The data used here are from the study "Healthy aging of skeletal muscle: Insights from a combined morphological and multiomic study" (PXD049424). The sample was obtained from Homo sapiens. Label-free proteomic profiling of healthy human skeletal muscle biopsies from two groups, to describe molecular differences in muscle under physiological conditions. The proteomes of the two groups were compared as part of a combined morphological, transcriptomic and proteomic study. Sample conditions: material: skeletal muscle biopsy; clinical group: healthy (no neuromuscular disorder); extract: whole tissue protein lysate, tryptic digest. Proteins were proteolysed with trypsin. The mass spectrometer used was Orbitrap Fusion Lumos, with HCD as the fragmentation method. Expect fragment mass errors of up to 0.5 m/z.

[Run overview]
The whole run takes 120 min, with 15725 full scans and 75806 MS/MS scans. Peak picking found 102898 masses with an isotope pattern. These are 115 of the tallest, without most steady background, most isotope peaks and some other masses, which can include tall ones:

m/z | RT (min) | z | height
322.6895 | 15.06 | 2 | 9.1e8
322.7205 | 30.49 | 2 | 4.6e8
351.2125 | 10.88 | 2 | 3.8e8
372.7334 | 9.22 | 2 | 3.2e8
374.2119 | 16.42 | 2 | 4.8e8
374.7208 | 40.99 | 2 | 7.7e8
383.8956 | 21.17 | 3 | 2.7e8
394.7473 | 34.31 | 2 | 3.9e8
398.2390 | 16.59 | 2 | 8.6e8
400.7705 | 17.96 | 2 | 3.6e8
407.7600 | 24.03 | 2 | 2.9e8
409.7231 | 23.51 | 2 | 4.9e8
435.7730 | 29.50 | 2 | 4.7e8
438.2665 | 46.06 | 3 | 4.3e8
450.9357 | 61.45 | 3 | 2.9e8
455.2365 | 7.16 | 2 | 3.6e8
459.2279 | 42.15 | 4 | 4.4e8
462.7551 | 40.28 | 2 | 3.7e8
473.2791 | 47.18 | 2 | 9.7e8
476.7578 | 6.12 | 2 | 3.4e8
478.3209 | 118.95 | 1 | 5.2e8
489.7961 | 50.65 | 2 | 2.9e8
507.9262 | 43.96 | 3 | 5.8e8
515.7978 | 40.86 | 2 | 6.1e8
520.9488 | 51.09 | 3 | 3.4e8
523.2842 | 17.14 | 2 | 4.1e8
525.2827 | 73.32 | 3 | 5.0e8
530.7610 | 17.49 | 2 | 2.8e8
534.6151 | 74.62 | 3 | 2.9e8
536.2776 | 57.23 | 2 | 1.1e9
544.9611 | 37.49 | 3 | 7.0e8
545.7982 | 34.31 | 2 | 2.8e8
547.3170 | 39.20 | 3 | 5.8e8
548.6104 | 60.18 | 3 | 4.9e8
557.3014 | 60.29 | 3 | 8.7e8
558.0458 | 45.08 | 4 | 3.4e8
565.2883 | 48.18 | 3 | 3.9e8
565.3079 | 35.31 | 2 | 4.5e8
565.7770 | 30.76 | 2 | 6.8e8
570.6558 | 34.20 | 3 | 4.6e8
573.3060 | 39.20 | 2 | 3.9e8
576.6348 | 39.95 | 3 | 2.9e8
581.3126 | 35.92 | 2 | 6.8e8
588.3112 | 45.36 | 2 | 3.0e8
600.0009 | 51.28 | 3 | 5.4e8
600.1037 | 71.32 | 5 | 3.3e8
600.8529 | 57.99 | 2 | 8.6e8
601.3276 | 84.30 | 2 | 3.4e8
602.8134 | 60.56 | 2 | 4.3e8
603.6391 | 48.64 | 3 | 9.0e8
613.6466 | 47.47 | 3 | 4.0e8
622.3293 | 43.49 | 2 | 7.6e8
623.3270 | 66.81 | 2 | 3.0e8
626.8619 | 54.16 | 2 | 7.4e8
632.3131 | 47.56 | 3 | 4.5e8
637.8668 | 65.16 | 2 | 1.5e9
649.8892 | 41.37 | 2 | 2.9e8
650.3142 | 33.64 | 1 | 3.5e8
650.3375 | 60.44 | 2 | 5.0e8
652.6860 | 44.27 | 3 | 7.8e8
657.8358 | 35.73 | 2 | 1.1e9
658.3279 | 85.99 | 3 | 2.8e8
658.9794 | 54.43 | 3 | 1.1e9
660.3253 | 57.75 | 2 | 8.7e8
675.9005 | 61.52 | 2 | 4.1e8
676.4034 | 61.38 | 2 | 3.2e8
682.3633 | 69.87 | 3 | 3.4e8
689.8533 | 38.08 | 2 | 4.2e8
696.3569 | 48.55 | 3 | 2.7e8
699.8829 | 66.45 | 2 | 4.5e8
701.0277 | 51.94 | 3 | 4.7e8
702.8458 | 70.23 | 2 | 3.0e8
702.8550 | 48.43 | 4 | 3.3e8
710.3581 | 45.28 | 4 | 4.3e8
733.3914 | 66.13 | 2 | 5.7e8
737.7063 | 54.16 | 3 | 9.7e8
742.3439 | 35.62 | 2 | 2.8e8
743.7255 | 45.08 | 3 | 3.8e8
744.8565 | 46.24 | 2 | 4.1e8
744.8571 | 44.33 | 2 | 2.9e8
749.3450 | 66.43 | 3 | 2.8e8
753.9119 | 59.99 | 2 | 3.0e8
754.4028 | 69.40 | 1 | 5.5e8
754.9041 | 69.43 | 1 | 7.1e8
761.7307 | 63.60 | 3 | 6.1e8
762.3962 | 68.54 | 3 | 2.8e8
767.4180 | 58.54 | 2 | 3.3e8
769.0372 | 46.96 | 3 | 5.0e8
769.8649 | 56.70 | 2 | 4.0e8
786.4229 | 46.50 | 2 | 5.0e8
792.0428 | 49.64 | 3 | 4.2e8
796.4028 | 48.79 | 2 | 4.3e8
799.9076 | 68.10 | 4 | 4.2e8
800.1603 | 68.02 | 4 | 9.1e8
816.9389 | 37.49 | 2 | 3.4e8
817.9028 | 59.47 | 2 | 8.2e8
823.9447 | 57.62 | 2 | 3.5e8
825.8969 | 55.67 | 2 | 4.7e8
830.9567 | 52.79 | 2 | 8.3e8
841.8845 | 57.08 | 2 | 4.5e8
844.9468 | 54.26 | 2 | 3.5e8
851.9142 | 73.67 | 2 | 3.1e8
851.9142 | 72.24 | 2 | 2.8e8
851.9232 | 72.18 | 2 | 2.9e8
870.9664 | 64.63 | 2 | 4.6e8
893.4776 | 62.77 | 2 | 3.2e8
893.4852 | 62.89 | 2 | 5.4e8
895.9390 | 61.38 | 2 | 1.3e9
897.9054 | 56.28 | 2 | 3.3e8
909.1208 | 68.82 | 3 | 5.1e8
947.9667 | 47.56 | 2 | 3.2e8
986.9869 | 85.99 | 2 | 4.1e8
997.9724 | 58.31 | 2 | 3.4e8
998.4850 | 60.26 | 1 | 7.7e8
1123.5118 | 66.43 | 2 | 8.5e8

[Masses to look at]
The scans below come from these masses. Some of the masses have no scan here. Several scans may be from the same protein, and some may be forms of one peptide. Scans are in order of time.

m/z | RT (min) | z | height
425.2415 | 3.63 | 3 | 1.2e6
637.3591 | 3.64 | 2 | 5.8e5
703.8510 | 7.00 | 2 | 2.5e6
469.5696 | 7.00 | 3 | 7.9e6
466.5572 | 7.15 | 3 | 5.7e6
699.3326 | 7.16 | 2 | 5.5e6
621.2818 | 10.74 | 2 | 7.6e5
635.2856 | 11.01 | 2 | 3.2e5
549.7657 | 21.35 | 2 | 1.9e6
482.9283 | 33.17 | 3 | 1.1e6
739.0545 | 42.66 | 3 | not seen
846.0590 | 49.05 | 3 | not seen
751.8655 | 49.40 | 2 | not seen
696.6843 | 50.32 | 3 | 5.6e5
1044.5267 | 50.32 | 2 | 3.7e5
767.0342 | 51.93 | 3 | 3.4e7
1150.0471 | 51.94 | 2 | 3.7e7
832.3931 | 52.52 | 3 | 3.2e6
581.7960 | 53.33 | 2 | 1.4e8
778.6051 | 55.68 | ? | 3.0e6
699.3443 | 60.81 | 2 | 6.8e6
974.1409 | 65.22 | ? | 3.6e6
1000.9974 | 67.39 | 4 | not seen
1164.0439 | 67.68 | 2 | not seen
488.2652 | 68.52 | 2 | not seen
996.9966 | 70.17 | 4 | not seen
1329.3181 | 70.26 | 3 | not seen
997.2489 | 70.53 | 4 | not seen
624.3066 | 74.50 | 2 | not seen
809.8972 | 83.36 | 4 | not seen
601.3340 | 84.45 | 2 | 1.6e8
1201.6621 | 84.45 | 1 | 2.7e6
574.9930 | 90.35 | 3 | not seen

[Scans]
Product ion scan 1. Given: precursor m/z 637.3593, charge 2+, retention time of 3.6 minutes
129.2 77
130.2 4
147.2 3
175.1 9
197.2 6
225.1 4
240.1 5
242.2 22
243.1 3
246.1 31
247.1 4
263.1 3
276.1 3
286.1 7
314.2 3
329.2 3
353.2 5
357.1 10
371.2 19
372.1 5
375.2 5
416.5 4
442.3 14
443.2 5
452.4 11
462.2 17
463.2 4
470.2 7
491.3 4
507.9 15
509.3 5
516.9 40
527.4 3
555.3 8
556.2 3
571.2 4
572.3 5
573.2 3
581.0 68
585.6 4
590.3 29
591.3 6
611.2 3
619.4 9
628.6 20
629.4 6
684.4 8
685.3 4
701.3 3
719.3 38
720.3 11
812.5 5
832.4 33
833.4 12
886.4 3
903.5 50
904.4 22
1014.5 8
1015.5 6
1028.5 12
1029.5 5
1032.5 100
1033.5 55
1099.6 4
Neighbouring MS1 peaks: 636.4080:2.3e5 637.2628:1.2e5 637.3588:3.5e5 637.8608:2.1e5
Candidate: LKEALEKSEAR
Match confidence: 0.99
Protein: Myosin-7 (MYH7, P12883)
Annotated peaks: 175.1 -> y1+; 225.1 -> b2-NH3+; 242.2 -> b2+; 246.1 -> y2+; 353.2 -> b3-H2O+; 357.1 -> y3-H2O+; 371.2 -> b3+; 372.1 -> b3+ isotope; 375.2 -> y3+; 442.3 -> b4+; 443.2 -> b4+ isotope; 452.4 -> y8++; 462.2 -> y4+; 463.2 -> y4+ isotope; 507.9 -> y9-H2O++; 516.9 -> y9++; 527.4 -> a5+; 555.3 -> b5+; 556.2 -> b5+ isotope; 572.3 -> y5-H2O+; 581.0 -> y10++; 590.3 -> y5+; 591.3 -> y5+ isotope; 628.6 -> parent-H2O++; 684.4 -> b6+; 685.3 -> b6+ isotope; 701.3 -> y6-H2O+; 719.3 -> y6+; 720.3 -> y6+ isotope; 812.5 -> b7+; 832.4 -> y7+; 833.4 -> y7+ isotope; 886.4 -> y8-NH3+; 903.5 -> y8+; 904.4 -> y8+ isotope; 1014.5 -> y9-H2O+; 1028.5 -> b9+; 1029.5 -> b9+ isotope; 1032.5 -> y9+; 1033.5 -> y9+ isotope; 1099.6 -> b10+

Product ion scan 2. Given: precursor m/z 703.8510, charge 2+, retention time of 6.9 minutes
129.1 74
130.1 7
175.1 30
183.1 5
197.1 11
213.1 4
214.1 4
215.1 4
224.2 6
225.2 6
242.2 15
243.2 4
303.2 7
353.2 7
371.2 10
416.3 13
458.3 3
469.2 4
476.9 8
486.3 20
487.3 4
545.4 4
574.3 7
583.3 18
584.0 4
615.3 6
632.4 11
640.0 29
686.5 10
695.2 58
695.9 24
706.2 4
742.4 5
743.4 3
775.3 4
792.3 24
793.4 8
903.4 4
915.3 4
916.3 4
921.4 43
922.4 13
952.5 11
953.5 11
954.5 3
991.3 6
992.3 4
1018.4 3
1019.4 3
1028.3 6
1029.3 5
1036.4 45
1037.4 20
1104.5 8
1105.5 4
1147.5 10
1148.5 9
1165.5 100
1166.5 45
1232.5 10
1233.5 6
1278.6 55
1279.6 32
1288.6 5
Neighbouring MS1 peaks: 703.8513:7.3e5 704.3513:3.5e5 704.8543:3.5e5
Candidate: KLEDEC[Carbamidomethyl]SELKR
Match confidence: 0.99
Protein: Myosin-7 (MYH7, P12883)
Annotated peaks: 175.1 -> y1+; 224.2 -> b2-H2O+; 242.2 -> b2+; 303.2 -> y2+; 353.2 -> b3-H2O+; 371.2 -> b3+; 416.3 -> y3+; 458.3 -> a4+; 469.2 -> b4-NH3+; 486.3 -> b4+; 487.3 -> b4+ isotope; 545.4 -> y4+; 574.3 -> y9-H2O++; 583.3 -> y9++; 615.3 -> b5+; 632.4 -> y5+; 640.0 -> y10++; 695.2 -> parent-H2O++; 792.3 -> y6+; 793.4 -> y6+ isotope; 903.4 -> y7-H2O+; 921.4 -> y7+; 922.4 -> y7+ isotope; 991.3 -> b8+; 992.3 -> b8+ isotope; 1018.4 -> y8-H2O+; 1019.4 -> y8-NH3+; 1036.4 -> y8+; 1037.4 -> y8+ isotope; 1104.5 -> b9+; 1105.5 -> b9+ isotope; 1147.5 -> y9-H2O+; 1165.5 -> y9+; 1166.5 -> y9+ isotope; 1232.5 -> b10+; 1233.5 -> b10+ isotope; 1278.6 -> y10+; 1279.6 -> y10+ isotope

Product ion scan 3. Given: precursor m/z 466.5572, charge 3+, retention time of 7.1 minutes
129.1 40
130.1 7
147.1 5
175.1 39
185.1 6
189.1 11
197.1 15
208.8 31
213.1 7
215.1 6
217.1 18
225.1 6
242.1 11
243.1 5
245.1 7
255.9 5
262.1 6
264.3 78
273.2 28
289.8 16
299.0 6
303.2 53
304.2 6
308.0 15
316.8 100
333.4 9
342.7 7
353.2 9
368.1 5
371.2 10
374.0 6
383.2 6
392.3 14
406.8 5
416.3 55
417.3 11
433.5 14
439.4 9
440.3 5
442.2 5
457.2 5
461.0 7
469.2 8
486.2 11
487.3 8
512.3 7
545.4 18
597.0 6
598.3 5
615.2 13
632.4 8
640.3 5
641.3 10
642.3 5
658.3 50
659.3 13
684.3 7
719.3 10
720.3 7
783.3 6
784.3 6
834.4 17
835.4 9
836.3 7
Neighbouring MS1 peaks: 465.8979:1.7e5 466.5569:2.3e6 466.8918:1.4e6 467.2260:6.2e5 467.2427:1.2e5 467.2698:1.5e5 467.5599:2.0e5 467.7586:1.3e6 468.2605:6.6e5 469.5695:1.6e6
Compared with scan 2, this peptide measures about 9.04 Da lighter. The peaks in common include that scan's b3+, b4+, b5+, y1+, y2+, y3+, y4+ and y5+. Moved by the same mass: scan 2's y6+ to 783.3.
Candidate: KLEDEC[Trioxidation]SELKR
Match confidence: 0.90
Protein: Myosin-7 (MYH7, P12883)
Annotated peaks: 175.1 -> y1+; 208.8 -> y3++; 225.1 -> b2-NH3+; 242.1 -> b2+; 273.2 -> y4++; 303.2 -> y2+; 316.8 -> y5++; 353.2 -> b3-H2O+; 371.2 -> b3+; 392.3 -> y6++; 416.3 -> y3+; 417.3 -> y3+ isotope; 469.2 -> b4-NH3+; 486.2 -> b4+; 545.4 -> y4+; 615.2 -> b5+; 632.4 -> y5+; 783.3 -> y6+

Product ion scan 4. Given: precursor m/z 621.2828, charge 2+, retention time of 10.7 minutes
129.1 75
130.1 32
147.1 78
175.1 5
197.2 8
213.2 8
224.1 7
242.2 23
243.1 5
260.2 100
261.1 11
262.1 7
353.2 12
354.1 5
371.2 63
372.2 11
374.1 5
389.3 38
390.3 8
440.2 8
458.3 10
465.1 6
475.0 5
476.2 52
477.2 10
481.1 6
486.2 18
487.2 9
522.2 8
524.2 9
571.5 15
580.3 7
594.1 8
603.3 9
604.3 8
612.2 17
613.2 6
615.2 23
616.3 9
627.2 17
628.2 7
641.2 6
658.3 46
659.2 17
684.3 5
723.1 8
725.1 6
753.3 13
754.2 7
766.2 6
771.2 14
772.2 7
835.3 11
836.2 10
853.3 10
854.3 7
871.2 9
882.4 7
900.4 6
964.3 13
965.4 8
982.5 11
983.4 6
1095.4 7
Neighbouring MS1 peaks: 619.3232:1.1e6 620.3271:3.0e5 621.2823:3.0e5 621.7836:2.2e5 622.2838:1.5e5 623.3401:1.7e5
Relative to scan 3, this peptide measures about 156.10 Da lighter. The peaks in common include that scan's b2+, b3+, b4+ and b5+. Moved by the same mass: that scan's y2+ to 147.1 (y1+ here), y3+ to 260.2 (y2+ here), y4+ to 389.3 (y3+ here), y5+ to 476.2 (y4+ here), y6+ to 627.2 (y5+ here).
Candidate: KLEDEC[Trioxidation]SELK
Match confidence: 0.90
Protein: Myosin-7 (MYH7, P12883) (or a close relative)
Annotated peaks: 129.1 -> y1-H2O+; 147.1 -> y1+; 224.1 -> b2-H2O+; 242.2 -> b2+; 260.2 -> y2+; 353.2 -> b3-H2O+; 371.2 -> b3+; 389.3 -> y3+; 390.3 -> y3+ isotope; 458.3 -> a4+ or y4-H2O+; 476.2 -> y4+; 477.2 -> y4+ isotope; 486.2 -> b4+; 612.2 -> parent-H2O++; 615.2 -> b5+; 616.3 -> b5+ isotope; 627.2 -> y5+; 628.2 -> y5+ isotope; 766.2 -> b6+; 835.3 -> b7-H2O+; 853.3 -> b7+; 871.2 -> y7+; 964.3 -> b8-H2O+; 982.5 -> b8+

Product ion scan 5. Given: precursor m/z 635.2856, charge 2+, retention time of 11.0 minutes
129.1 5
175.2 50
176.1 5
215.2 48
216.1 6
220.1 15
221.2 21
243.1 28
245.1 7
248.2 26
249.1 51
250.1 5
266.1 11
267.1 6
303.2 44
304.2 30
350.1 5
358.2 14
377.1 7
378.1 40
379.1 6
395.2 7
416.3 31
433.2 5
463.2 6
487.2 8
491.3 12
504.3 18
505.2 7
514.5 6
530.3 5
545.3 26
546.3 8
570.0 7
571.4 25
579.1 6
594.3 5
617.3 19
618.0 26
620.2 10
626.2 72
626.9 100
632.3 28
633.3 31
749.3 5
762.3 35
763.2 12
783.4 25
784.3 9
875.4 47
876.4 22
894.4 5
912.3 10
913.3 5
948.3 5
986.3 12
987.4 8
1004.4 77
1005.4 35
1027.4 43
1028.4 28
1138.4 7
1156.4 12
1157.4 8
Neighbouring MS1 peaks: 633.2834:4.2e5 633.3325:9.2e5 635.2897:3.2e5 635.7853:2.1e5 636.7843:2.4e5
Against scan 3, the neutral mass is about 128.09 Da lighter. Recurring here: that scan's y1+, y2+, y3+, y4+, y5+ and y6+. Moved by the same mass: scan 3's b3+ to 243.1 (b2+ here), b4+ to 358.2 (b3+ here), b5+ to 487.2 (b4+ here).
Candidate: LEDEC[Trioxidation]SELKR
Match confidence: 0.90
Protein: Myosin-7 (MYH7, P12883)
Annotated peaks: 175.2 -> y1+; 215.2 -> a2+; 243.1 -> b2+; 303.2 -> y2+; 358.2 -> b3+; 416.3 -> y3+; 487.2 -> b4+; 514.5 -> y8++; 545.3 -> y4+; 546.3 -> y4+ isotope; 620.2 -> b5-H2O+; 626.2 -> parent-H2O++; 632.3 -> y5+; 783.4 -> y6+; 784.3 -> y6+ isotope; 894.4 -> y7-H2O+; 912.3 -> y7+; 913.3 -> y7+ isotope; 1027.4 -> y8+; 1028.4 -> y8+ isotope; 1138.4 -> y9-H2O+; 1156.4 -> y9+; 1157.4 -> y9+ isotope

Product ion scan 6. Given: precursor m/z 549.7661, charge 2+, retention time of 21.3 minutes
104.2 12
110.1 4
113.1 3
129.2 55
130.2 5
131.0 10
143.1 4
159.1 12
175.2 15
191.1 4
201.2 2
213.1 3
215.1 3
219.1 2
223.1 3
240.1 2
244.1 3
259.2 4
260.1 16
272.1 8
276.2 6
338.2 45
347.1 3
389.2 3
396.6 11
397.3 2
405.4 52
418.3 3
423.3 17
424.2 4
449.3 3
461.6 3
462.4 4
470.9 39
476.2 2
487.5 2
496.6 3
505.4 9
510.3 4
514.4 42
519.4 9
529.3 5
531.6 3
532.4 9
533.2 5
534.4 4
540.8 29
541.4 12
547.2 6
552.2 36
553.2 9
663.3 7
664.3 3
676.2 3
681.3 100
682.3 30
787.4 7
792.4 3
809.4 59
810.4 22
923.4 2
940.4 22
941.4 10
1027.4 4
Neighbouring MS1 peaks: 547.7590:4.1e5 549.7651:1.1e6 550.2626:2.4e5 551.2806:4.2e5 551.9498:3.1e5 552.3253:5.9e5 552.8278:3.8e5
Candidate: ASMKEEFTR
Match confidence: 0.99
Protein: Myosin-7 (MYH7, P12883)
Annotated peaks: 104.2 -> immonium M; 131.0 -> a2+; 159.1 -> b2+; 175.2 -> y1+; 259.2 -> y2-NH3+; 272.1 -> b3-H2O+; 276.2 -> y2+; 405.4 -> y6++; 418.3 -> b4+; 423.3 -> y3+; 424.2 -> y3+ isotope; 470.9 -> y7++; 505.4 -> y8-H2O++; 514.4 -> y8++; 529.3 -> b5-H2O+; 540.8 -> parent-H2O++; 547.2 -> b5+; 552.2 -> y4+; 553.2 -> y4+ isotope; 663.3 -> y5-H2O+; 676.2 -> b6+; 681.3 -> y5+; 682.3 -> y5+ isotope; 792.4 -> y6-NH3+; 809.4 -> y6+; 810.4 -> y6+ isotope; 923.4 -> y7-NH3+; 940.4 -> y7+; 941.4 -> y7+ isotope; 1027.4 -> y8+

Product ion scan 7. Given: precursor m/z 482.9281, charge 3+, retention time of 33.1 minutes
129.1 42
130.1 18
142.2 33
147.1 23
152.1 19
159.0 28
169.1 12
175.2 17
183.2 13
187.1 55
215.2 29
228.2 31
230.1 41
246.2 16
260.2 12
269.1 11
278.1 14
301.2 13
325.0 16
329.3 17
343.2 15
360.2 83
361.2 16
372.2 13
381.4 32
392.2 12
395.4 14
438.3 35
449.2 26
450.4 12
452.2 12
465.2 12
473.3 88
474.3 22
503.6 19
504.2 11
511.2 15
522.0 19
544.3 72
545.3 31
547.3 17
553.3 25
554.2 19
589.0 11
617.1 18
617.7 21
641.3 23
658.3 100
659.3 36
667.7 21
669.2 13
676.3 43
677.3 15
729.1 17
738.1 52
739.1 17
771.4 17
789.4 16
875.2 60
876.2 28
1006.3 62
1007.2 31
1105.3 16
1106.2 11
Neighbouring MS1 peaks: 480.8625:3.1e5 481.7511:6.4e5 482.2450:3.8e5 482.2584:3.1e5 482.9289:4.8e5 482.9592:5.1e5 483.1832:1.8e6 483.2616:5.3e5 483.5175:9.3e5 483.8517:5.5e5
Candidate: KK[Formyl]DFELNALNAR
Match confidence: 0.75
Alternative assignments: K[Formyl]KDFELNALNAR (prob. 0.10)
Localization is not certain.
Protein: Myosin-7 (MYH7, P12883)
Annotated peaks, taking the likeliest candidate: 175.2 -> y1+; 228.2 -> y2-H2O+; 246.2 -> y2+; 343.2 -> y3-NH3+; 360.2 -> y3+; 361.2 -> y3+ isotope; 372.2 -> a3+; 395.4 -> b6++; 452.2 -> b7++; 473.3 -> y4+; 474.3 -> y4+ isotope; 544.3 -> y5+; 545.3 -> y5+ isotope; 547.3 -> b4+; 658.3 -> y6+; 659.3 -> y6+ isotope; 676.3 -> b5+; 677.3 -> b5+ isotope; 771.4 -> y7+ or b6-H2O+; 789.4 -> b6+

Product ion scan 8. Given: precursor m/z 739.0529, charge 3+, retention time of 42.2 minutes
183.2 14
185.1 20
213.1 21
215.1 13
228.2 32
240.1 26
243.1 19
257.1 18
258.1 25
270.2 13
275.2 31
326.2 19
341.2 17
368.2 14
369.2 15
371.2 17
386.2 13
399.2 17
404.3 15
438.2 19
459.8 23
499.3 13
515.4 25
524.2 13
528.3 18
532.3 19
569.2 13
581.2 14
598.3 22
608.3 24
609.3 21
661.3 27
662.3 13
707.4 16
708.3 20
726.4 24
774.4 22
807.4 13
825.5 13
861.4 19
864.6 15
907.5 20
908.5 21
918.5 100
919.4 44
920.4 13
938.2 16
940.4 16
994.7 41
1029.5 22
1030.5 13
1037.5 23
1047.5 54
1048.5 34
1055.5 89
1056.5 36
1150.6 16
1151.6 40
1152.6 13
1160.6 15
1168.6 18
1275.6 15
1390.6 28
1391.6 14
Candidate: VKLEQQVDDLEGSLEQEKK
Match confidence: 0.99
Protein: Myosin-7 (MYH7, P12883) (or a close relative)
Annotated peaks: 228.2 -> b2+; 258.1 -> y2-NH3+; 275.2 -> y2+; 341.2 -> b3+; 386.2 -> y3-H2O+; 404.3 -> y3+; 459.8 -> y8++; 515.4 -> y9-H2O++ or y4-NH3+; 524.2 -> y9++; 528.3 -> b9++; 532.3 -> y4+; 581.2 -> y10++ or b5-NH3+; 598.3 -> b5+; 661.3 -> y5+; 662.3 -> y5+ isotope; 708.3 -> b6-H2O+; 726.4 -> b6+; 774.4 -> y6+; 807.4 -> b7-H2O+; 825.5 -> b7+; 861.4 -> y7+; 864.6 -> y15-H2O++; 918.5 -> y8+; 919.4 -> y8+ isotope; 938.2 -> y16++; 940.4 -> b8+; 994.7 -> y17++; 1029.5 -> y9-H2O+; 1030.5 -> y9-H2O+ isotope; 1037.5 -> b9-H2O+; 1047.5 -> y9+; 1048.5 -> y9+ isotope; 1055.5 -> b9+; 1056.5 -> b9+ isotope; 1150.6 -> b10-H2O+; 1160.6 -> y10+; 1168.6 -> b10+; 1275.6 -> y11+; 1390.6 -> y12+; 1391.6 -> y12+ isotope

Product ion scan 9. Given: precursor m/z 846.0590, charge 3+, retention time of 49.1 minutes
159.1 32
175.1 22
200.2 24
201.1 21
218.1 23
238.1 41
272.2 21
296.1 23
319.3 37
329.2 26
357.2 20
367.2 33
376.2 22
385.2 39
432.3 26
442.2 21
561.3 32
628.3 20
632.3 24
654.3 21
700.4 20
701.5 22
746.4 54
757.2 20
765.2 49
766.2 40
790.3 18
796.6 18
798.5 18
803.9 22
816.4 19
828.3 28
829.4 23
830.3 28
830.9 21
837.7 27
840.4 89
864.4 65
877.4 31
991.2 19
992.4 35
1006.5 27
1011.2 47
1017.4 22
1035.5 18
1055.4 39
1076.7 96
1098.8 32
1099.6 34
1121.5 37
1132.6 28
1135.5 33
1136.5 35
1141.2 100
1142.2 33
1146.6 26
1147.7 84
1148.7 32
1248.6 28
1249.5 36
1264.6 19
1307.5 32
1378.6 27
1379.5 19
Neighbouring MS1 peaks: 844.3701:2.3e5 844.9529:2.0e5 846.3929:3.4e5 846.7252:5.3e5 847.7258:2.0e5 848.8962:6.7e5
Candidate: [Formyl]-VKEMNERLEDEEEMNAELTAK
Match confidence: 0.85
Protein: Myosin-7 (MYH7, P12883) (or a close relative)
Annotated peaks: 200.2 -> y2-H2O+; 218.1 -> y2+; 238.1 -> b2-H2O+; 319.3 -> y3+; 357.2 -> a3+; 367.2 -> b3-H2O+; 385.2 -> b3+; 432.3 -> y4+; 561.3 -> y5+; 628.3 -> b10-NH3++ or b10-H2O++; 632.3 -> y6+; 701.5 -> b11++; 746.4 -> y7+; 803.9 -> y20+++; 830.3 -> b13++; 840.4 -> parent-H2O+++; 877.4 -> y8+; 1006.5 -> y9+; 1011.2 -> y17++; 1076.7 -> y18++; 1135.5 -> y10+; 1141.2 -> y19++; 1264.6 -> y11+

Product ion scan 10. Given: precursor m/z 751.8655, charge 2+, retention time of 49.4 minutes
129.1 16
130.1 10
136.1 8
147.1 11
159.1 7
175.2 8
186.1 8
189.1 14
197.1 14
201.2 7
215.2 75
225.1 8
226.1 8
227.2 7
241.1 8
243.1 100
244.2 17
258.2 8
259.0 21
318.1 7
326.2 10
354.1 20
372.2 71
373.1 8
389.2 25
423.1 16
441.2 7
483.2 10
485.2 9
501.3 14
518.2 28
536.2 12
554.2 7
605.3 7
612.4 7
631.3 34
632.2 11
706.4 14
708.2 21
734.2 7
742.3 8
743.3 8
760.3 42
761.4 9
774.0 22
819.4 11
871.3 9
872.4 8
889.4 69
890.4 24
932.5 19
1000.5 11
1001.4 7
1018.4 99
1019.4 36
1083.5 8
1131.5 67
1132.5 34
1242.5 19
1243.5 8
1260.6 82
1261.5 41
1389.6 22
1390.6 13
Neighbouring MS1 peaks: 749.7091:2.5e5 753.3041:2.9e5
Candidate: IEELEEEIEAE[Methyl]R
Match confidence: 0.30
Alternative assignments: IEELEEEIEAER[Methyl] (prob. 0.30); IEELEEELEAER[Methyl] (prob. 0.30)
Protein: Myosin-7 (MYH7, P12883) (or a close relative)
Annotated peaks, taking the likeliest candidate: 175.2 -> y1+; 215.2 -> a2+; 225.1 -> b2-H2O+; 243.1 -> b2+; 318.1 -> y2+; 354.1 -> b3-H2O+; 372.2 -> b3+; 373.1 -> b3+ isotope; 389.2 -> y3+; 485.2 -> b4+; 518.2 -> y4+; 631.3 -> y5+; 632.2 -> y5+ isotope; 742.3 -> y6-H2O+; 760.3 -> y6+; 761.4 -> y6+ isotope; 871.3 -> y7-H2O+; 889.4 -> y7+; 890.4 -> y7+ isotope; 1000.5 -> y8-H2O+; 1018.4 -> y8+; 1019.4 -> y8+ isotope; 1131.5 -> y9+; 1132.5 -> y9+ isotope; 1242.5 -> y10-H2O+; 1260.6 -> y10+; 1261.5 -> y10+ isotope; 1389.6 -> y11+; 1390.6 -> y11+ isotope

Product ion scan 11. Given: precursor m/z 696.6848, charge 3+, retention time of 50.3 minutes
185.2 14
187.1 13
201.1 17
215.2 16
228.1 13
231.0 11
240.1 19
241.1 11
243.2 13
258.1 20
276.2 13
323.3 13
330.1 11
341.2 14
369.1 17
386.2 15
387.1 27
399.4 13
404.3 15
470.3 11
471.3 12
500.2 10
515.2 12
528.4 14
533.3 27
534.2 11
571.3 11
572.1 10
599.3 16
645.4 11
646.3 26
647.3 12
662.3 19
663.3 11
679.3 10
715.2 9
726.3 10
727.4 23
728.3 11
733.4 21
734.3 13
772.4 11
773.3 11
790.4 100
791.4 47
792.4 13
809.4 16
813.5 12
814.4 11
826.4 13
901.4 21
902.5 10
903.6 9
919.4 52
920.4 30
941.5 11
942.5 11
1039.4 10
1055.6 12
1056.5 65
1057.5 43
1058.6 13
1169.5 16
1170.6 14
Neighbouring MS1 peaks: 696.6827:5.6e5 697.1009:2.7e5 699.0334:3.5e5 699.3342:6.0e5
Compared with scan 8, the neutral mass is about 127.10 Da lighter. Recurring here: scan 8's b2+ and b3+. Shifted by that mass: scan 8's b6+ to 599.3 (b5+ here).
Candidate: VKLEQ[Deamidated]QVDDLEGSLEQEK
Match confidence: 0.85
Alternative assignments: VKLEQQ[Deamidated]VDDLEGSLEQEK (prob. 0.10)
Localization is not certain.
Protein: Myosin-7 (MYH7, P12883) (or a close relative)
Annotated peaks, taking the likeliest candidate: 228.1 -> b2+; 276.2 -> y2+; 323.3 -> b3-H2O+; 341.2 -> b3+; 386.2 -> y3-H2O+; 387.1 -> y3-NH3+; 404.3 -> y3+; 470.3 -> b4+; 471.3 -> b8++; 515.2 -> y4-H2O+; 533.3 -> y4+; 534.2 -> y4+ isotope; 599.3 -> b5+; 646.3 -> y5+; 647.3 -> y5+ isotope; 727.4 -> b6+; 728.3 -> b6+ isotope; 733.4 -> y6+; 734.3 -> y6+ isotope; 772.4 -> y7-H2O+; 773.3 -> y7-NH3+; 790.4 -> y7+; 791.4 -> y7+ isotope; 809.4 -> b7-NH3+; 901.4 -> y8-H2O+; 919.4 -> y8+; 920.4 -> y8+ isotope; 941.5 -> b8+; 1056.5 -> b9+; 1057.5 -> b9+ isotope; 1169.5 -> b10+; 1170.6 -> b10+ isotope

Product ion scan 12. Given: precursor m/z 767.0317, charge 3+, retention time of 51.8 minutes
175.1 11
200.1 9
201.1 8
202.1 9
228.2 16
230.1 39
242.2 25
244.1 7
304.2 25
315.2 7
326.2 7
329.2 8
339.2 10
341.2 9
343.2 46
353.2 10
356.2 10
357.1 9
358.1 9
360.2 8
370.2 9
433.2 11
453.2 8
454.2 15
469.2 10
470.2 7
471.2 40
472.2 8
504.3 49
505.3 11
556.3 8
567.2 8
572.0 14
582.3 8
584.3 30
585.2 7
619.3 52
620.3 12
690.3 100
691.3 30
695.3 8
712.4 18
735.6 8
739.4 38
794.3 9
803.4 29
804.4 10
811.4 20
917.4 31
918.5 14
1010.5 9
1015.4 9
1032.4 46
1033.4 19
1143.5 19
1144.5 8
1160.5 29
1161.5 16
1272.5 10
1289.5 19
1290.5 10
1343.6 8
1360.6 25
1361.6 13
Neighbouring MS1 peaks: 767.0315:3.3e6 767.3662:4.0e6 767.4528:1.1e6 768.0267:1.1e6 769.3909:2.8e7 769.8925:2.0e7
Candidate: NDLQLQVQAEQDNLADAEER
Match confidence: 0.99
Protein: Myosin-7 (MYH7, P12883)
Annotated peaks: 175.1 -> y1+; 202.1 -> a2+; 230.1 -> b2+; 304.2 -> y2+; 315.2 -> a3+; 326.2 -> b3-NH3+; 343.2 -> b3+; 433.2 -> y3+; 453.2 -> b4-H2O+; 454.2 -> b4-NH3+; 471.2 -> b4+; 472.2 -> b4+ isotope; 504.3 -> y4+; 505.3 -> y4+ isotope; 556.3 -> a5+; 567.2 -> b5-NH3+; 584.3 -> b5+; 585.2 -> b5+ isotope; 619.3 -> y5+; 620.3 -> y5+ isotope; 690.3 -> y6+; 691.3 -> y6+ isotope; 695.3 -> b6-NH3+; 712.4 -> b6+; 794.3 -> y14++ or b7-NH3+; 803.4 -> y7+; 804.4 -> y7+ isotope; 811.4 -> b7+; 917.4 -> y8+; 918.5 -> y8+ isotope; 1010.5 -> b9+; 1015.4 -> y9-NH3+; 1032.4 -> y9+; 1033.4 -> y9+ isotope; 1143.5 -> y10-NH3+; 1144.5 -> y10-NH3+ isotope; 1160.5 -> y10+; 1161.5 -> y10+ isotope; 1289.5 -> y11+; 1290.5 -> y11+ isotope; 1343.6 -> y12-NH3+; 1360.6 -> y12+; 1361.6 -> y12+ isotope

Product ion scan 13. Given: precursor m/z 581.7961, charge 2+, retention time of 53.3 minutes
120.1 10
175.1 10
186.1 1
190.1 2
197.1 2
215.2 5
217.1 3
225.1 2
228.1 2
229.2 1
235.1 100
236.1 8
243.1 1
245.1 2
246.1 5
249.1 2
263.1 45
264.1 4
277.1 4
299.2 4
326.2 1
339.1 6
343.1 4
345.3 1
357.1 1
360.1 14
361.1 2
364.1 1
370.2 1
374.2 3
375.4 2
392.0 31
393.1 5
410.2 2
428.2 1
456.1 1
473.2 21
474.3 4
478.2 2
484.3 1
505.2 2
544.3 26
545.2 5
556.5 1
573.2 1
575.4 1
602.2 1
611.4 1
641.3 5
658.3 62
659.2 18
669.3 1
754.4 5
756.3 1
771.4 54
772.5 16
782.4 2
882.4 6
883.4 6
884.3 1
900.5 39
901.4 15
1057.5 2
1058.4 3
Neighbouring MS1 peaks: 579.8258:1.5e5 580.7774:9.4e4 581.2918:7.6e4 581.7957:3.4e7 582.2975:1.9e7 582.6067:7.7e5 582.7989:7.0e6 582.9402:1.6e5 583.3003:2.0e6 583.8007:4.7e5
Candidate: DFELNALNAR
Match confidence: 0.99
Protein: Myosin-7 (MYH7, P12883)
Annotated peaks: 120.1 -> immonium F; 175.1 -> y1+; 228.1 -> y2-H2O+; 235.1 -> a2+; 245.1 -> b2-H2O+; 246.1 -> y2+; 263.1 -> b2+; 343.1 -> y3-NH3+; 360.1 -> y3+; 361.1 -> y3+ isotope; 374.2 -> b3-H2O+; 392.0 -> b3+; 393.1 -> b3+ isotope; 473.2 -> y4+; 474.3 -> y4+ isotope; 505.2 -> b4+; 544.3 -> y5+; 545.2 -> y5+ isotope; 641.3 -> y6-NH3+; 658.3 -> y6+; 659.2 -> y6+ isotope; 754.4 -> y7-NH3+; 771.4 -> y7+; 772.5 -> y7+ isotope; 882.4 -> y8-H2O+; 900.5 -> y8+; 901.4 -> y8+ isotope

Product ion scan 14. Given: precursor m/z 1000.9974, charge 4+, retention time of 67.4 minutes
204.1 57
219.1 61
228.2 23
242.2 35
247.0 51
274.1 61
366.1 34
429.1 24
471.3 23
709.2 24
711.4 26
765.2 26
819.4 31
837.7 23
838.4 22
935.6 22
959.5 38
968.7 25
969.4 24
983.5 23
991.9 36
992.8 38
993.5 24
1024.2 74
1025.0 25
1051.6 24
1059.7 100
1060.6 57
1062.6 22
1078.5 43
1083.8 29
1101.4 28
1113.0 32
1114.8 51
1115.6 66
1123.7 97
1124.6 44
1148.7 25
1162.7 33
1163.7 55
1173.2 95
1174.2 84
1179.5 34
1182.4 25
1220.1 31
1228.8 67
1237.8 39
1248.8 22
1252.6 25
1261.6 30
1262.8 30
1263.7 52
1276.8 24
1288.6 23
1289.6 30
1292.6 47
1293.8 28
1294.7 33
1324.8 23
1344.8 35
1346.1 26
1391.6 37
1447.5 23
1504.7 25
Candidate: M[Oxidation]VSLLQEKNDLQLQVQAEQDNLADAEERC[Carbamidomethyl]DQLIK
Match confidence: 0.90
Protein: Myosin-7 (MYH7, P12883)
Annotated peaks: 219.1 -> a2+; 242.2 -> y2-H2O+; 247.0 -> b2+; 429.1 -> b4-H2O+; 765.2 -> b13++; 959.5 -> y16++; 1024.2 -> y17++; 1059.7 -> y18++; 1123.7 -> y19++; 1173.2 -> y20++; 1252.6 -> y32+++; 1261.6 -> y10+; 1447.5 -> y12+

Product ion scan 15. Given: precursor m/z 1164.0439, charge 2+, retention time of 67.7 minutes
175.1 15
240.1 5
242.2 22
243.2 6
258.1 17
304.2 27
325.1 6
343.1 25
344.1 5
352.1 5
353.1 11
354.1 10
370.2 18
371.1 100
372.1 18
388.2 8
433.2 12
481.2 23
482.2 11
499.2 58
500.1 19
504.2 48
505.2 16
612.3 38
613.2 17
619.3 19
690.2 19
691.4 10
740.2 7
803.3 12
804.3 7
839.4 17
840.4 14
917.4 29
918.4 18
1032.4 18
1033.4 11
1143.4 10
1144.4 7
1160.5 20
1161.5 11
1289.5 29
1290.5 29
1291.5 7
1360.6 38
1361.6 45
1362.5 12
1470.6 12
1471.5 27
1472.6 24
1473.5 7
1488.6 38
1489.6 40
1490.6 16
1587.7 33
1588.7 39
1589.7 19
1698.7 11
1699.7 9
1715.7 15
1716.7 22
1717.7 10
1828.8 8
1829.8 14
Relative to scan 12, this peptide measures about 28.00 Da heavier. The peaks in common include scan 12's y5+, y6+, y7+, y8+, y9+, y10+, y11+ and y12+. Shifted by that mass: that scan's b2+ to 258.1, b3+ to 371.1, b4+ to 499.2, b5+ to 612.3, b6+ to 740.2.
Candidate: [Formyl]-NDLQLQVQAEQDNLADAEER
Match confidence: 0.80
Protein: Myosin-7 (MYH7, P12883), if the peptide is right
Annotated peaks: 175.1 -> y1+; 240.1 -> b2-H2O+; 258.1 -> b2+; 304.2 -> y2+; 343.1 -> a3+; 353.1 -> b3-H2O+; 371.1 -> b3+; 372.1 -> b3+ isotope; 433.2 -> y3+; 481.2 -> b4-H2O+; 499.2 -> b4+; 500.1 -> b4+ isotope; 504.2 -> y4+; 505.2 -> y4+ isotope; 612.3 -> b5+; 613.2 -> b5+ isotope; 619.3 -> y5+; 690.2 -> y6+; 691.4 -> y6+ isotope; 740.2 -> b6+; 803.3 -> y7+; 804.3 -> y7+ isotope; 839.4 -> b7+; 917.4 -> y8+; 918.4 -> y8+ isotope; 1032.4 -> y9+; 1033.4 -> y9+ isotope; 1143.4 -> y10-NH3+; 1144.4 -> y10-NH3+ isotope; 1160.5 -> y10+; 1161.5 -> y10+ isotope; 1289.5 -> y11+; 1290.5 -> y11+ isotope; 1360.6 -> y12+; 1470.6 -> y13-H2O+; 1471.5 -> y13-NH3+; 1472.6 -> y13-NH3+ isotope; 1488.6 -> y13+; 1489.6 -> y13+ isotope; 1587.7 -> y14+; 1588.7 -> y14+ isotope; 1698.7 -> y15-NH3+; 1699.7 -> y15-NH3+ isotope; 1715.7 -> y15+; 1828.8 -> y16+

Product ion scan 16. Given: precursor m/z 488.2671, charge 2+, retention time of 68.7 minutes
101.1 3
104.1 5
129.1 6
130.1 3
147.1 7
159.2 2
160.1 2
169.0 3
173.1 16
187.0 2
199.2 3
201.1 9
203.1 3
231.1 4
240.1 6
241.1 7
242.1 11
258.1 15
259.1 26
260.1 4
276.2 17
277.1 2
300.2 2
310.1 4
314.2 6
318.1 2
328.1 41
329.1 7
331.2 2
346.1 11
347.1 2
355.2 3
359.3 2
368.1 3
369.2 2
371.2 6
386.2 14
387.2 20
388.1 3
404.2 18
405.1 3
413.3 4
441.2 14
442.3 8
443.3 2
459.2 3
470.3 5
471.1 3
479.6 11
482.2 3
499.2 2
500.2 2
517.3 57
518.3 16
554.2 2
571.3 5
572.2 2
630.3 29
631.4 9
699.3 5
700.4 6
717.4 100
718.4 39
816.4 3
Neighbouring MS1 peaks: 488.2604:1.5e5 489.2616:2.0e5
Candidate: [Formyl]-MVSLLQEK
Match confidence: 0.60
Protein: Myosin-7 (MYH7, P12883) (or a close relative), if the peptide is right
Annotated peaks: 104.1 -> immonium M; 129.1 -> y1-H2O+; 147.1 -> y1+; 231.1 -> a2+; 241.1 -> b2-H2O+; 258.1 -> y2-H2O+; 259.1 -> b2+; 276.2 -> y2+; 318.1 -> a3+; 328.1 -> b3-H2O+; 346.1 -> b3+; 386.2 -> y3-H2O+; 387.2 -> y3-NH3+; 388.1 -> y3-NH3+ isotope; 404.2 -> y3+; 405.1 -> y3+ isotope; 441.2 -> b4-H2O+; 459.2 -> b4+; 479.6 -> parent-H2O++; 500.2 -> y4-NH3+; 517.3 -> y4+; 518.3 -> y4+ isotope; 554.2 -> b5-H2O+; 630.3 -> y5+; 631.4 -> y5+ isotope; 699.3 -> y6-H2O+; 717.4 -> y6+; 718.4 -> y6+ isotope; 816.4 -> y7+

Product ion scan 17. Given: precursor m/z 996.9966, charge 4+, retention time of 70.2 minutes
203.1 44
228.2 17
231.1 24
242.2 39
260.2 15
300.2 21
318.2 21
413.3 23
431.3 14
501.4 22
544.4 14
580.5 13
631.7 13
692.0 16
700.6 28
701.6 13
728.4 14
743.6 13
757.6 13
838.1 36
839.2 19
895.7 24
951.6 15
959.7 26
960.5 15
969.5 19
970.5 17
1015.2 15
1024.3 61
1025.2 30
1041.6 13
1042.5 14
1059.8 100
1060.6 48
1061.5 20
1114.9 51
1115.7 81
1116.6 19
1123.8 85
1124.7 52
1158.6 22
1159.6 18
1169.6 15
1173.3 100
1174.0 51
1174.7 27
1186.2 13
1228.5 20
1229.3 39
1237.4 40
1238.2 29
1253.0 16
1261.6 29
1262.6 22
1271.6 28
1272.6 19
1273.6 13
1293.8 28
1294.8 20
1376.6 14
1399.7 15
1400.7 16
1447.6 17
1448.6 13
Relative to scan 14, this peptide measures about 16.00 Da lighter. Recurring here: that scan's y10+, y12+, y16++, y17++, y18++, y19++ and y20++. Moved by the same mass: that scan's b2+ to 231.1.
Candidate: MVSLLQEKNDLQLQVQAEQDNLADAEERC[Carbamidomethyl]DQLIK
Match confidence: 0.99
Protein: Myosin-7 (MYH7, P12883)
Annotated peaks: 203.1 -> a2+; 231.1 -> b2+; 242.2 -> y2-H2O+; 260.2 -> y2+; 318.2 -> b3+; 413.3 -> b4-H2O+; 431.3 -> b4+; 501.4 -> y4+; 544.4 -> b5+; 700.6 -> b12++; 838.1 -> y14++; 895.7 -> y15++; 959.7 -> y16++; 1015.2 -> y17-H2O++; 1024.3 -> y17++; 1059.8 -> y18++; 1123.8 -> y19++; 1158.6 -> b10+; 1159.6 -> b10+ isotope; 1173.3 -> y20++; 1237.4 -> y21++; 1261.6 -> y10+; 1262.6 -> y10+ isotope; 1271.6 -> b11+; 1272.6 -> b11+ isotope; 1293.8 -> y22++; 1376.6 -> y11+; 1399.7 -> b12+; 1400.7 -> b12+ isotope; 1447.6 -> y12+; 1448.6 -> y12+ isotope

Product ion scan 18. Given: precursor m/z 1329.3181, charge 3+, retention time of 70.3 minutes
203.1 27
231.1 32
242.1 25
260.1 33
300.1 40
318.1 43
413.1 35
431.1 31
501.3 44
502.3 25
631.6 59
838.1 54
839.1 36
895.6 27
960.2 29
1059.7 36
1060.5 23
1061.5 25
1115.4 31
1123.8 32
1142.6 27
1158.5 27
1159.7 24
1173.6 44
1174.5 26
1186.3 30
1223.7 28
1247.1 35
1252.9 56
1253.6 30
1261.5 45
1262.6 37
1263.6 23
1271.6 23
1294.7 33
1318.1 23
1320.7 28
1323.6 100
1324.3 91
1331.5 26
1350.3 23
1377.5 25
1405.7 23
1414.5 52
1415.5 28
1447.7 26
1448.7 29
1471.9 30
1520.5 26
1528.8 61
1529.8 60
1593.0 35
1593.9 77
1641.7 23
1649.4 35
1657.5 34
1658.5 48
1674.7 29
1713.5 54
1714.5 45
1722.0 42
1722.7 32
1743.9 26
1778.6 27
Candidate: MVSLLQEKNDLQLQVQAEQ[Deamidated]DNLADAEERC[Carbamidomethyl]DQLIK
Match confidence: 0.40
Alternative assignments: MVSLLQEKNDLQLQVQ[Deamidated]AEQDNLADAEERC[Carbamidomethyl]DQLIK (prob. 0.15); MVSLLQEKNDLQLQ[Deamidated]VQAEQDNLADAEERC[Carbamidomethyl]DQLIK (prob. 0.15); MVSLLQEKNDLQLQVQAEQDNLADAEERC[Carbamidomethyl]DQ[Deamidated]LIK (prob. 0.05)
Localization is not certain.
Protein: Myosin-7 (MYH7, P12883), if the peptide is right
Annotated peaks, taking the likeliest candidate: 203.1 -> a2+; 231.1 -> b2+; 242.1 -> y2-H2O+; 260.1 -> y2+; 300.1 -> b3-H2O+; 318.1 -> b3+; 413.1 -> b4-H2O+; 431.1 -> b4+; 501.3 -> y4+; 631.6 -> y10++; 838.1 -> y14++; 895.6 -> y15++; 960.2 -> y16++; 1059.7 -> y18++; 1061.5 -> y8+; 1123.8 -> y19++; 1158.5 -> b10+; 1159.7 -> b10+ isotope; 1173.6 -> y20++; 1223.7 -> y31+++; 1252.9 -> y32+++; 1253.6 -> b11-H2O+; 1261.5 -> y10+; 1262.6 -> y10+ isotope; 1271.6 -> b11+; 1323.6 -> parent-H2O+++; 1405.7 -> y24-H2O++; 1414.5 -> y24++; 1447.7 -> y12+; 1448.7 -> y12+ isotope; 1471.9 -> y25++; 1520.5 -> y26-H2O++ or y26-NH3++; 1657.5 -> y28++; 1674.7 -> y14+; 1722.0 -> y29++; 1778.6 -> y30++

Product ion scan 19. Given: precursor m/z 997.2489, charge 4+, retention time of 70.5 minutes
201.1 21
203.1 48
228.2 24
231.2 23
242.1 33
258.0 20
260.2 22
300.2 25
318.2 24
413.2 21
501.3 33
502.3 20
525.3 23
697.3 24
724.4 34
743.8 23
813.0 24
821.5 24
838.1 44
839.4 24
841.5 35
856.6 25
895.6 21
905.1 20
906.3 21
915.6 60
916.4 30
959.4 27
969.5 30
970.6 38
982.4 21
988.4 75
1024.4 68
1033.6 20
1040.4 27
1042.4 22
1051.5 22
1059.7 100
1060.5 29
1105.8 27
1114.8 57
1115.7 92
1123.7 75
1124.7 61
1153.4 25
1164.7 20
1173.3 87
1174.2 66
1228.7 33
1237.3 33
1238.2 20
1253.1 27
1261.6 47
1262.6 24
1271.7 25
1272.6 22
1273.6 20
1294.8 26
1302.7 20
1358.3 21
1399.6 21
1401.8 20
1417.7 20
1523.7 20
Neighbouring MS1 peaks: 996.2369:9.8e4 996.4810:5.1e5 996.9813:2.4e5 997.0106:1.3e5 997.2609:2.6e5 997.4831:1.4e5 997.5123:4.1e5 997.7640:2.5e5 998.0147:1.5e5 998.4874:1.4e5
Candidate: MVSLLQEKNDLQLQVQAEQDNLADAEERC[Carbamidomethyl]DQLIK with an M+1 precursor
Match confidence: 0.75
Alternative assignments: MVSLLQEKNDLQLQ[Deamidated]VQAEQDNLADAEERC[Carbamidomethyl]DQLIK (prob. 0.05)
Protein: Myosin-7 (MYH7, P12883), if the peptide is right
Annotated peaks, taking the likeliest candidate: 203.1 -> a2+; 231.2 -> b2+; 242.1 -> y2-H2O+; 260.2 -> y2+; 300.2 -> b3-H2O+; 318.2 -> b3+; 413.2 -> b4-H2O+; 501.3 -> y4+; 724.4 -> y12++; 838.1 -> y14++; 895.6 -> y15++; 959.4 -> y16++; 1024.4 -> y17++; 1059.7 -> y18++; 1123.7 -> y19++; 1173.3 -> y20++; 1237.3 -> y21++; 1261.6 -> y10+; 1262.6 -> y10+ isotope; 1271.7 -> b11+; 1272.6 -> b11+ isotope; 1399.6 -> b12+

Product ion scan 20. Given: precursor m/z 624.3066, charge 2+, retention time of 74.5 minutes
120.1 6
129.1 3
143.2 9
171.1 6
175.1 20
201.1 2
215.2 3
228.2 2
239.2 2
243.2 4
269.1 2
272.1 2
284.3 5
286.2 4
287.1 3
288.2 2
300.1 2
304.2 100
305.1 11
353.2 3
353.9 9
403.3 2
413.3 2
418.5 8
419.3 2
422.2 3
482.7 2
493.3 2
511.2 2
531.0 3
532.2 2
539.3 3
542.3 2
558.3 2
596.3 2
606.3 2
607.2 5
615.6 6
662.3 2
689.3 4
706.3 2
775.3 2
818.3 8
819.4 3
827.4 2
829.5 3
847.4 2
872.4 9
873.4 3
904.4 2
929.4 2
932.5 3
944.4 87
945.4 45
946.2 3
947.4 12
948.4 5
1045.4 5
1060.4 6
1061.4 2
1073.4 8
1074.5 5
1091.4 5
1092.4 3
Candidate: GLLEEMRDER
Match confidence: 0.99
Protein: Myosin-7 (MYH7, P12883) (or a close relative)
Annotated peaks: 143.2 -> a2+; 171.1 -> b2+; 175.1 -> y1+; 284.3 -> b3+; 286.2 -> y2-H2O+; 304.2 -> y2+; 353.9 -> y5++; 413.3 -> b4+; 539.3 -> y8++; 542.3 -> b5+; 558.3 -> y4-NH3+; 689.3 -> y5-NH3+; 818.3 -> y6-NH3+; 819.4 -> y6-NH3+ isotope; 829.5 -> b7+; 944.4 -> b8+; 945.4 -> b8+ isotope; 947.4 -> y7-NH3+; 948.4 -> y7-NH3+ isotope; 1060.4 -> y8-NH3+; 1061.4 -> y8-NH3+ isotope; 1073.4 -> b9+; 1074.5 -> b9+ isotope

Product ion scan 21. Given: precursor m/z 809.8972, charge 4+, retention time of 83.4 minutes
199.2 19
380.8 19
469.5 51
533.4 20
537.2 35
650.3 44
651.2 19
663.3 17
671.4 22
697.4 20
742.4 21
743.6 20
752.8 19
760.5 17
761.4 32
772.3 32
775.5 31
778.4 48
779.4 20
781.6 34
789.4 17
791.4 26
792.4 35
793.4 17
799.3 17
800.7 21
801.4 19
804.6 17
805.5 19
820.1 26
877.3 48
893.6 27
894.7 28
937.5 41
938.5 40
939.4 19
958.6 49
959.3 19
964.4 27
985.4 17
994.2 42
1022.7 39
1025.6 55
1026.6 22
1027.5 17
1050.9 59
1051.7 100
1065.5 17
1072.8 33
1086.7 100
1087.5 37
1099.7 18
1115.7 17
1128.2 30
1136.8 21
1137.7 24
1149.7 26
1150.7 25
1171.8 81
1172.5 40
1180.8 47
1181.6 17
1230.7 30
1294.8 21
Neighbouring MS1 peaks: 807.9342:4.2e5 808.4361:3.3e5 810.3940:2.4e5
Candidate: SDLSRELEEISERLEEAGGATSVQIEM[Oxidation]NK
Match confidence: 0.90
Protein: Myosin-7 (MYH7, P12883) (or a close relative)
Annotated peaks: 533.4 -> y9++; 537.2 -> y4+; 650.3 -> y5+; 651.2 -> y5+ isotope; 663.3 -> b17+++; 671.4 -> b6-NH3+; 761.4 -> y6-NH3+; 778.4 -> y6+; 779.4 -> y6+ isotope; 805.5 -> parent-H2O++++; 877.3 -> y7+; 958.6 -> b16++; 964.4 -> y8+; 985.4 -> b17-NH3++ or b17-H2O++; 994.2 -> b17++; 1022.7 -> b18++; 1050.9 -> b19++; 1065.5 -> y9+; 1086.7 -> b20++; 1180.8 -> b22++

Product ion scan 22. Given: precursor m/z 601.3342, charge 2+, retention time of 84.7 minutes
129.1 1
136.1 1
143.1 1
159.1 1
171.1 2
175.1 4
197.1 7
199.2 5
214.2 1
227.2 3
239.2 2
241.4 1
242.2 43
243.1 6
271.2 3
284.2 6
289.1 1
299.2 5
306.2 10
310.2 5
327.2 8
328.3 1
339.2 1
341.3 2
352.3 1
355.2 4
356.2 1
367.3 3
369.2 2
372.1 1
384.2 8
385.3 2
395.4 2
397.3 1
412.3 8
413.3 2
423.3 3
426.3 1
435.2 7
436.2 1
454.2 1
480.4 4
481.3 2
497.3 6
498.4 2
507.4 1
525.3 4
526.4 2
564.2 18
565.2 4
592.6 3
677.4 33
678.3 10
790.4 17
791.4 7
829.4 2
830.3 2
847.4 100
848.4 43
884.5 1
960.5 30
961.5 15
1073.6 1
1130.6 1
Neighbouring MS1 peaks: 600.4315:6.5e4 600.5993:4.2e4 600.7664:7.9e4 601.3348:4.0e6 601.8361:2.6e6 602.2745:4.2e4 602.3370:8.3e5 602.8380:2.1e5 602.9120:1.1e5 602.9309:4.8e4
Candidate: AGLLGLLEEMR
Match confidence: 0.99
Protein: Myosin-7 (MYH7, P12883) (or a close relative)
Annotated peaks: 175.1 -> y1+; 242.2 -> b3+; 306.2 -> y2+; 327.2 -> a4+; 355.2 -> b4+; 356.2 -> b4+ isotope; 384.2 -> a5+; 412.3 -> b5+; 413.3 -> b5+ isotope; 435.2 -> y3+; 436.2 -> y3+ isotope; 497.3 -> a6+; 525.3 -> b6+; 526.4 -> b6+ isotope; 564.2 -> y4+; 565.2 -> y4+ isotope; 677.4 -> y5+; 678.3 -> y5+ isotope; 790.4 -> y6+; 791.4 -> y6+ isotope; 847.4 -> y7+; 848.4 -> y7+ isotope; 960.5 -> y8+; 961.5 -> y8+ isotope

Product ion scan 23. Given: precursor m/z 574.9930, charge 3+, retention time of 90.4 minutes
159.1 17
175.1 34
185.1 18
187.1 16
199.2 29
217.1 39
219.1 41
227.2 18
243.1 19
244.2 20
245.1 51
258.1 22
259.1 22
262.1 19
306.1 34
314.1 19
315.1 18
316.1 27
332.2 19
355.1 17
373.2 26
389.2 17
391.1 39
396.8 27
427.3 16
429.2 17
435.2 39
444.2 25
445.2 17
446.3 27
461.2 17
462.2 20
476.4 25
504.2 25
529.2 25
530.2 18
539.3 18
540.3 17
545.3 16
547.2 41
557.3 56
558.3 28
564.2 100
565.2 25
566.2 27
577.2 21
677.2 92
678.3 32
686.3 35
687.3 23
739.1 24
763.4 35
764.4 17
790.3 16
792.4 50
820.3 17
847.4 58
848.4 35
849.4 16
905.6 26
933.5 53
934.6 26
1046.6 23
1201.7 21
Against scan 22, this peptide measures about 521.30 Da heavier. The peaks in common include scan 22's y1+, y2+, y3+, y4+, y5+, y6+ and y7+. Shifted by that mass: scan 22's b3+ to 763.4 (b7+ here), b5+ to 933.5 (b9+ here), b6+ to 1046.6 (b10+ here).
Candidate: VFFKAGLLGLLEEMR
Match confidence: 0.99
Protein: Myosin-7 (MYH7, P12883) (or a close relative)
Annotated peaks: 175.1 -> y1+; 219.1 -> a2+; 262.1 -> b4++; 306.1 -> y2+; 373.2 -> b7-H2O++; 435.2 -> y3+; 444.2 -> y12+++; 504.2 -> b4-H2O+; 547.2 -> y4-NH3+; 564.2 -> y4+; 565.2 -> y4+ isotope; 677.2 -> y5+; 678.3 -> y5+ isotope; 739.1 -> y13++; 763.4 -> b7+; 764.4 -> b7+ isotope; 790.3 -> y6+; 847.4 -> y7+; 848.4 -> y7+ isotope; 933.5 -> b9+; 934.6 -> b9+ isotope; 1046.6 -> b10+; 1201.7 -> y11+

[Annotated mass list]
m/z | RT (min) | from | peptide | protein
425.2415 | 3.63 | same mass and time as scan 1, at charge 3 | LKEALEKSEAR | MYH7
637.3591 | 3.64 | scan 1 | LKEALEKSEAR | MYH7
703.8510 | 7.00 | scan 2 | KLEDEC[Carbamidomethyl]SELKR | MYH7
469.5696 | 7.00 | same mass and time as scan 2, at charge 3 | KLEDEC[Carbamidomethyl]SELKR | MYH7
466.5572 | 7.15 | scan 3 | KLEDEC[Trioxidation]SELKR | MYH7
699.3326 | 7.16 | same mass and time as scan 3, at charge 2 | KLEDEC[Trioxidation]SELKR | MYH7
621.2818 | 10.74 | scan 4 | KLEDEC[Trioxidation]SELK | MYH7 (or a close relative)
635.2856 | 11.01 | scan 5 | LEDEC[Trioxidation]SELKR | MYH7
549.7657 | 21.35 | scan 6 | ASMKEEFTR | MYH7
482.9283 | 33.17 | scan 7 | KK[Formyl]DFELNALNAR (site uncertain) | MYH7
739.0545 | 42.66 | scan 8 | VKLEQQVDDLEGSLEQEKK | MYH7 (or a close relative)
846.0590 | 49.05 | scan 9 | [Formyl]-VKEMNERLEDEEEMNAELTAK | MYH7 (or a close relative)
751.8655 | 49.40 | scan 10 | IEELEEEIEAE[Methyl]R (site uncertain) | MYH7 (or a close relative)
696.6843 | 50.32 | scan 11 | VKLEQ[Deamidated]QVDDLEGSLEQEK (site uncertain) | MYH7 (or a close relative)
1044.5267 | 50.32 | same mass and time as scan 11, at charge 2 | VKLEQ[Deamidated]QVDDLEGSLEQEK (site uncertain) | MYH7 (or a close relative)
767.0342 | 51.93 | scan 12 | NDLQLQVQAEQDNLADAEER | MYH7
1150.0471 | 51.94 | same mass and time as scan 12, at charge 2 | NDLQLQVQAEQDNLADAEER | MYH7
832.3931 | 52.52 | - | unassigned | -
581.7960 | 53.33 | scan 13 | DFELNALNAR | MYH7
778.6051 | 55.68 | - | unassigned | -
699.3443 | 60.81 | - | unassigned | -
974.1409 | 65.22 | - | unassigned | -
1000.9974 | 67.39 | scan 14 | M[Oxidation]VSLLQEKNDLQLQVQAEQDNLADAEERC[Carbamidomethyl]DQLIK | MYH7
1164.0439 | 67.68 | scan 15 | [Formyl]-NDLQLQVQAEQDNLADAEER (uncertain) | MYH7, if the peptide is right
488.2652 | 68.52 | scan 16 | [Formyl]-MVSLLQEK (uncertain) | MYH7 (or a close relative), if the peptide is right
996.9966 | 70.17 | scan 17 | MVSLLQEKNDLQLQVQAEQDNLADAEERC[Carbamidomethyl]DQLIK | MYH7
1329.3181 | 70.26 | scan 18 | MVSLLQEKNDLQLQVQAEQ[Deamidated]DNLADAEERC[Carbamidomethyl]DQLIK (only a guess) | MYH7, if the peptide is right
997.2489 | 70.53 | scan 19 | MVSLLQEKNDLQLQVQAEQDNLADAEERC[Carbamidomethyl]DQLIK with an M+1 precursor (uncertain) | MYH7, if the peptide is right
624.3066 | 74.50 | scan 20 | GLLEEMRDER | MYH7 (or a close relative)
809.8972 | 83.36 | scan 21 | SDLSRELEEISERLEEAGGATSVQIEM[Oxidation]NK | MYH7 (or a close relative)
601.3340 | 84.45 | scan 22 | AGLLGLLEEMR | MYH7 (or a close relative)
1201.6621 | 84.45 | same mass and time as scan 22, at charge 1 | AGLLGLLEEMR | MYH7 (or a close relative)
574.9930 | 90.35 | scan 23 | VFFKAGLLGLLEEMR | MYH7 (or a close relative)

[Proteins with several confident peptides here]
- Scans 1, 2, 3, 4, 5, 6, 7, 8, 9, 10, 11, 12, 13, 14, 17, 20, 21, 22 and 23: 17 peptides of Myosin-7 (MYH7, P12883). These scans cover residues 763-780, 850-869, 877-910, 919-939, 942-952, 1025-1043, 1082-1093, 1115-1126 and 1137-1165 of its 1935 residues. 9 of the peptides could also come from a close relative. Scans 15, 16, 18 and 19 may belong here too.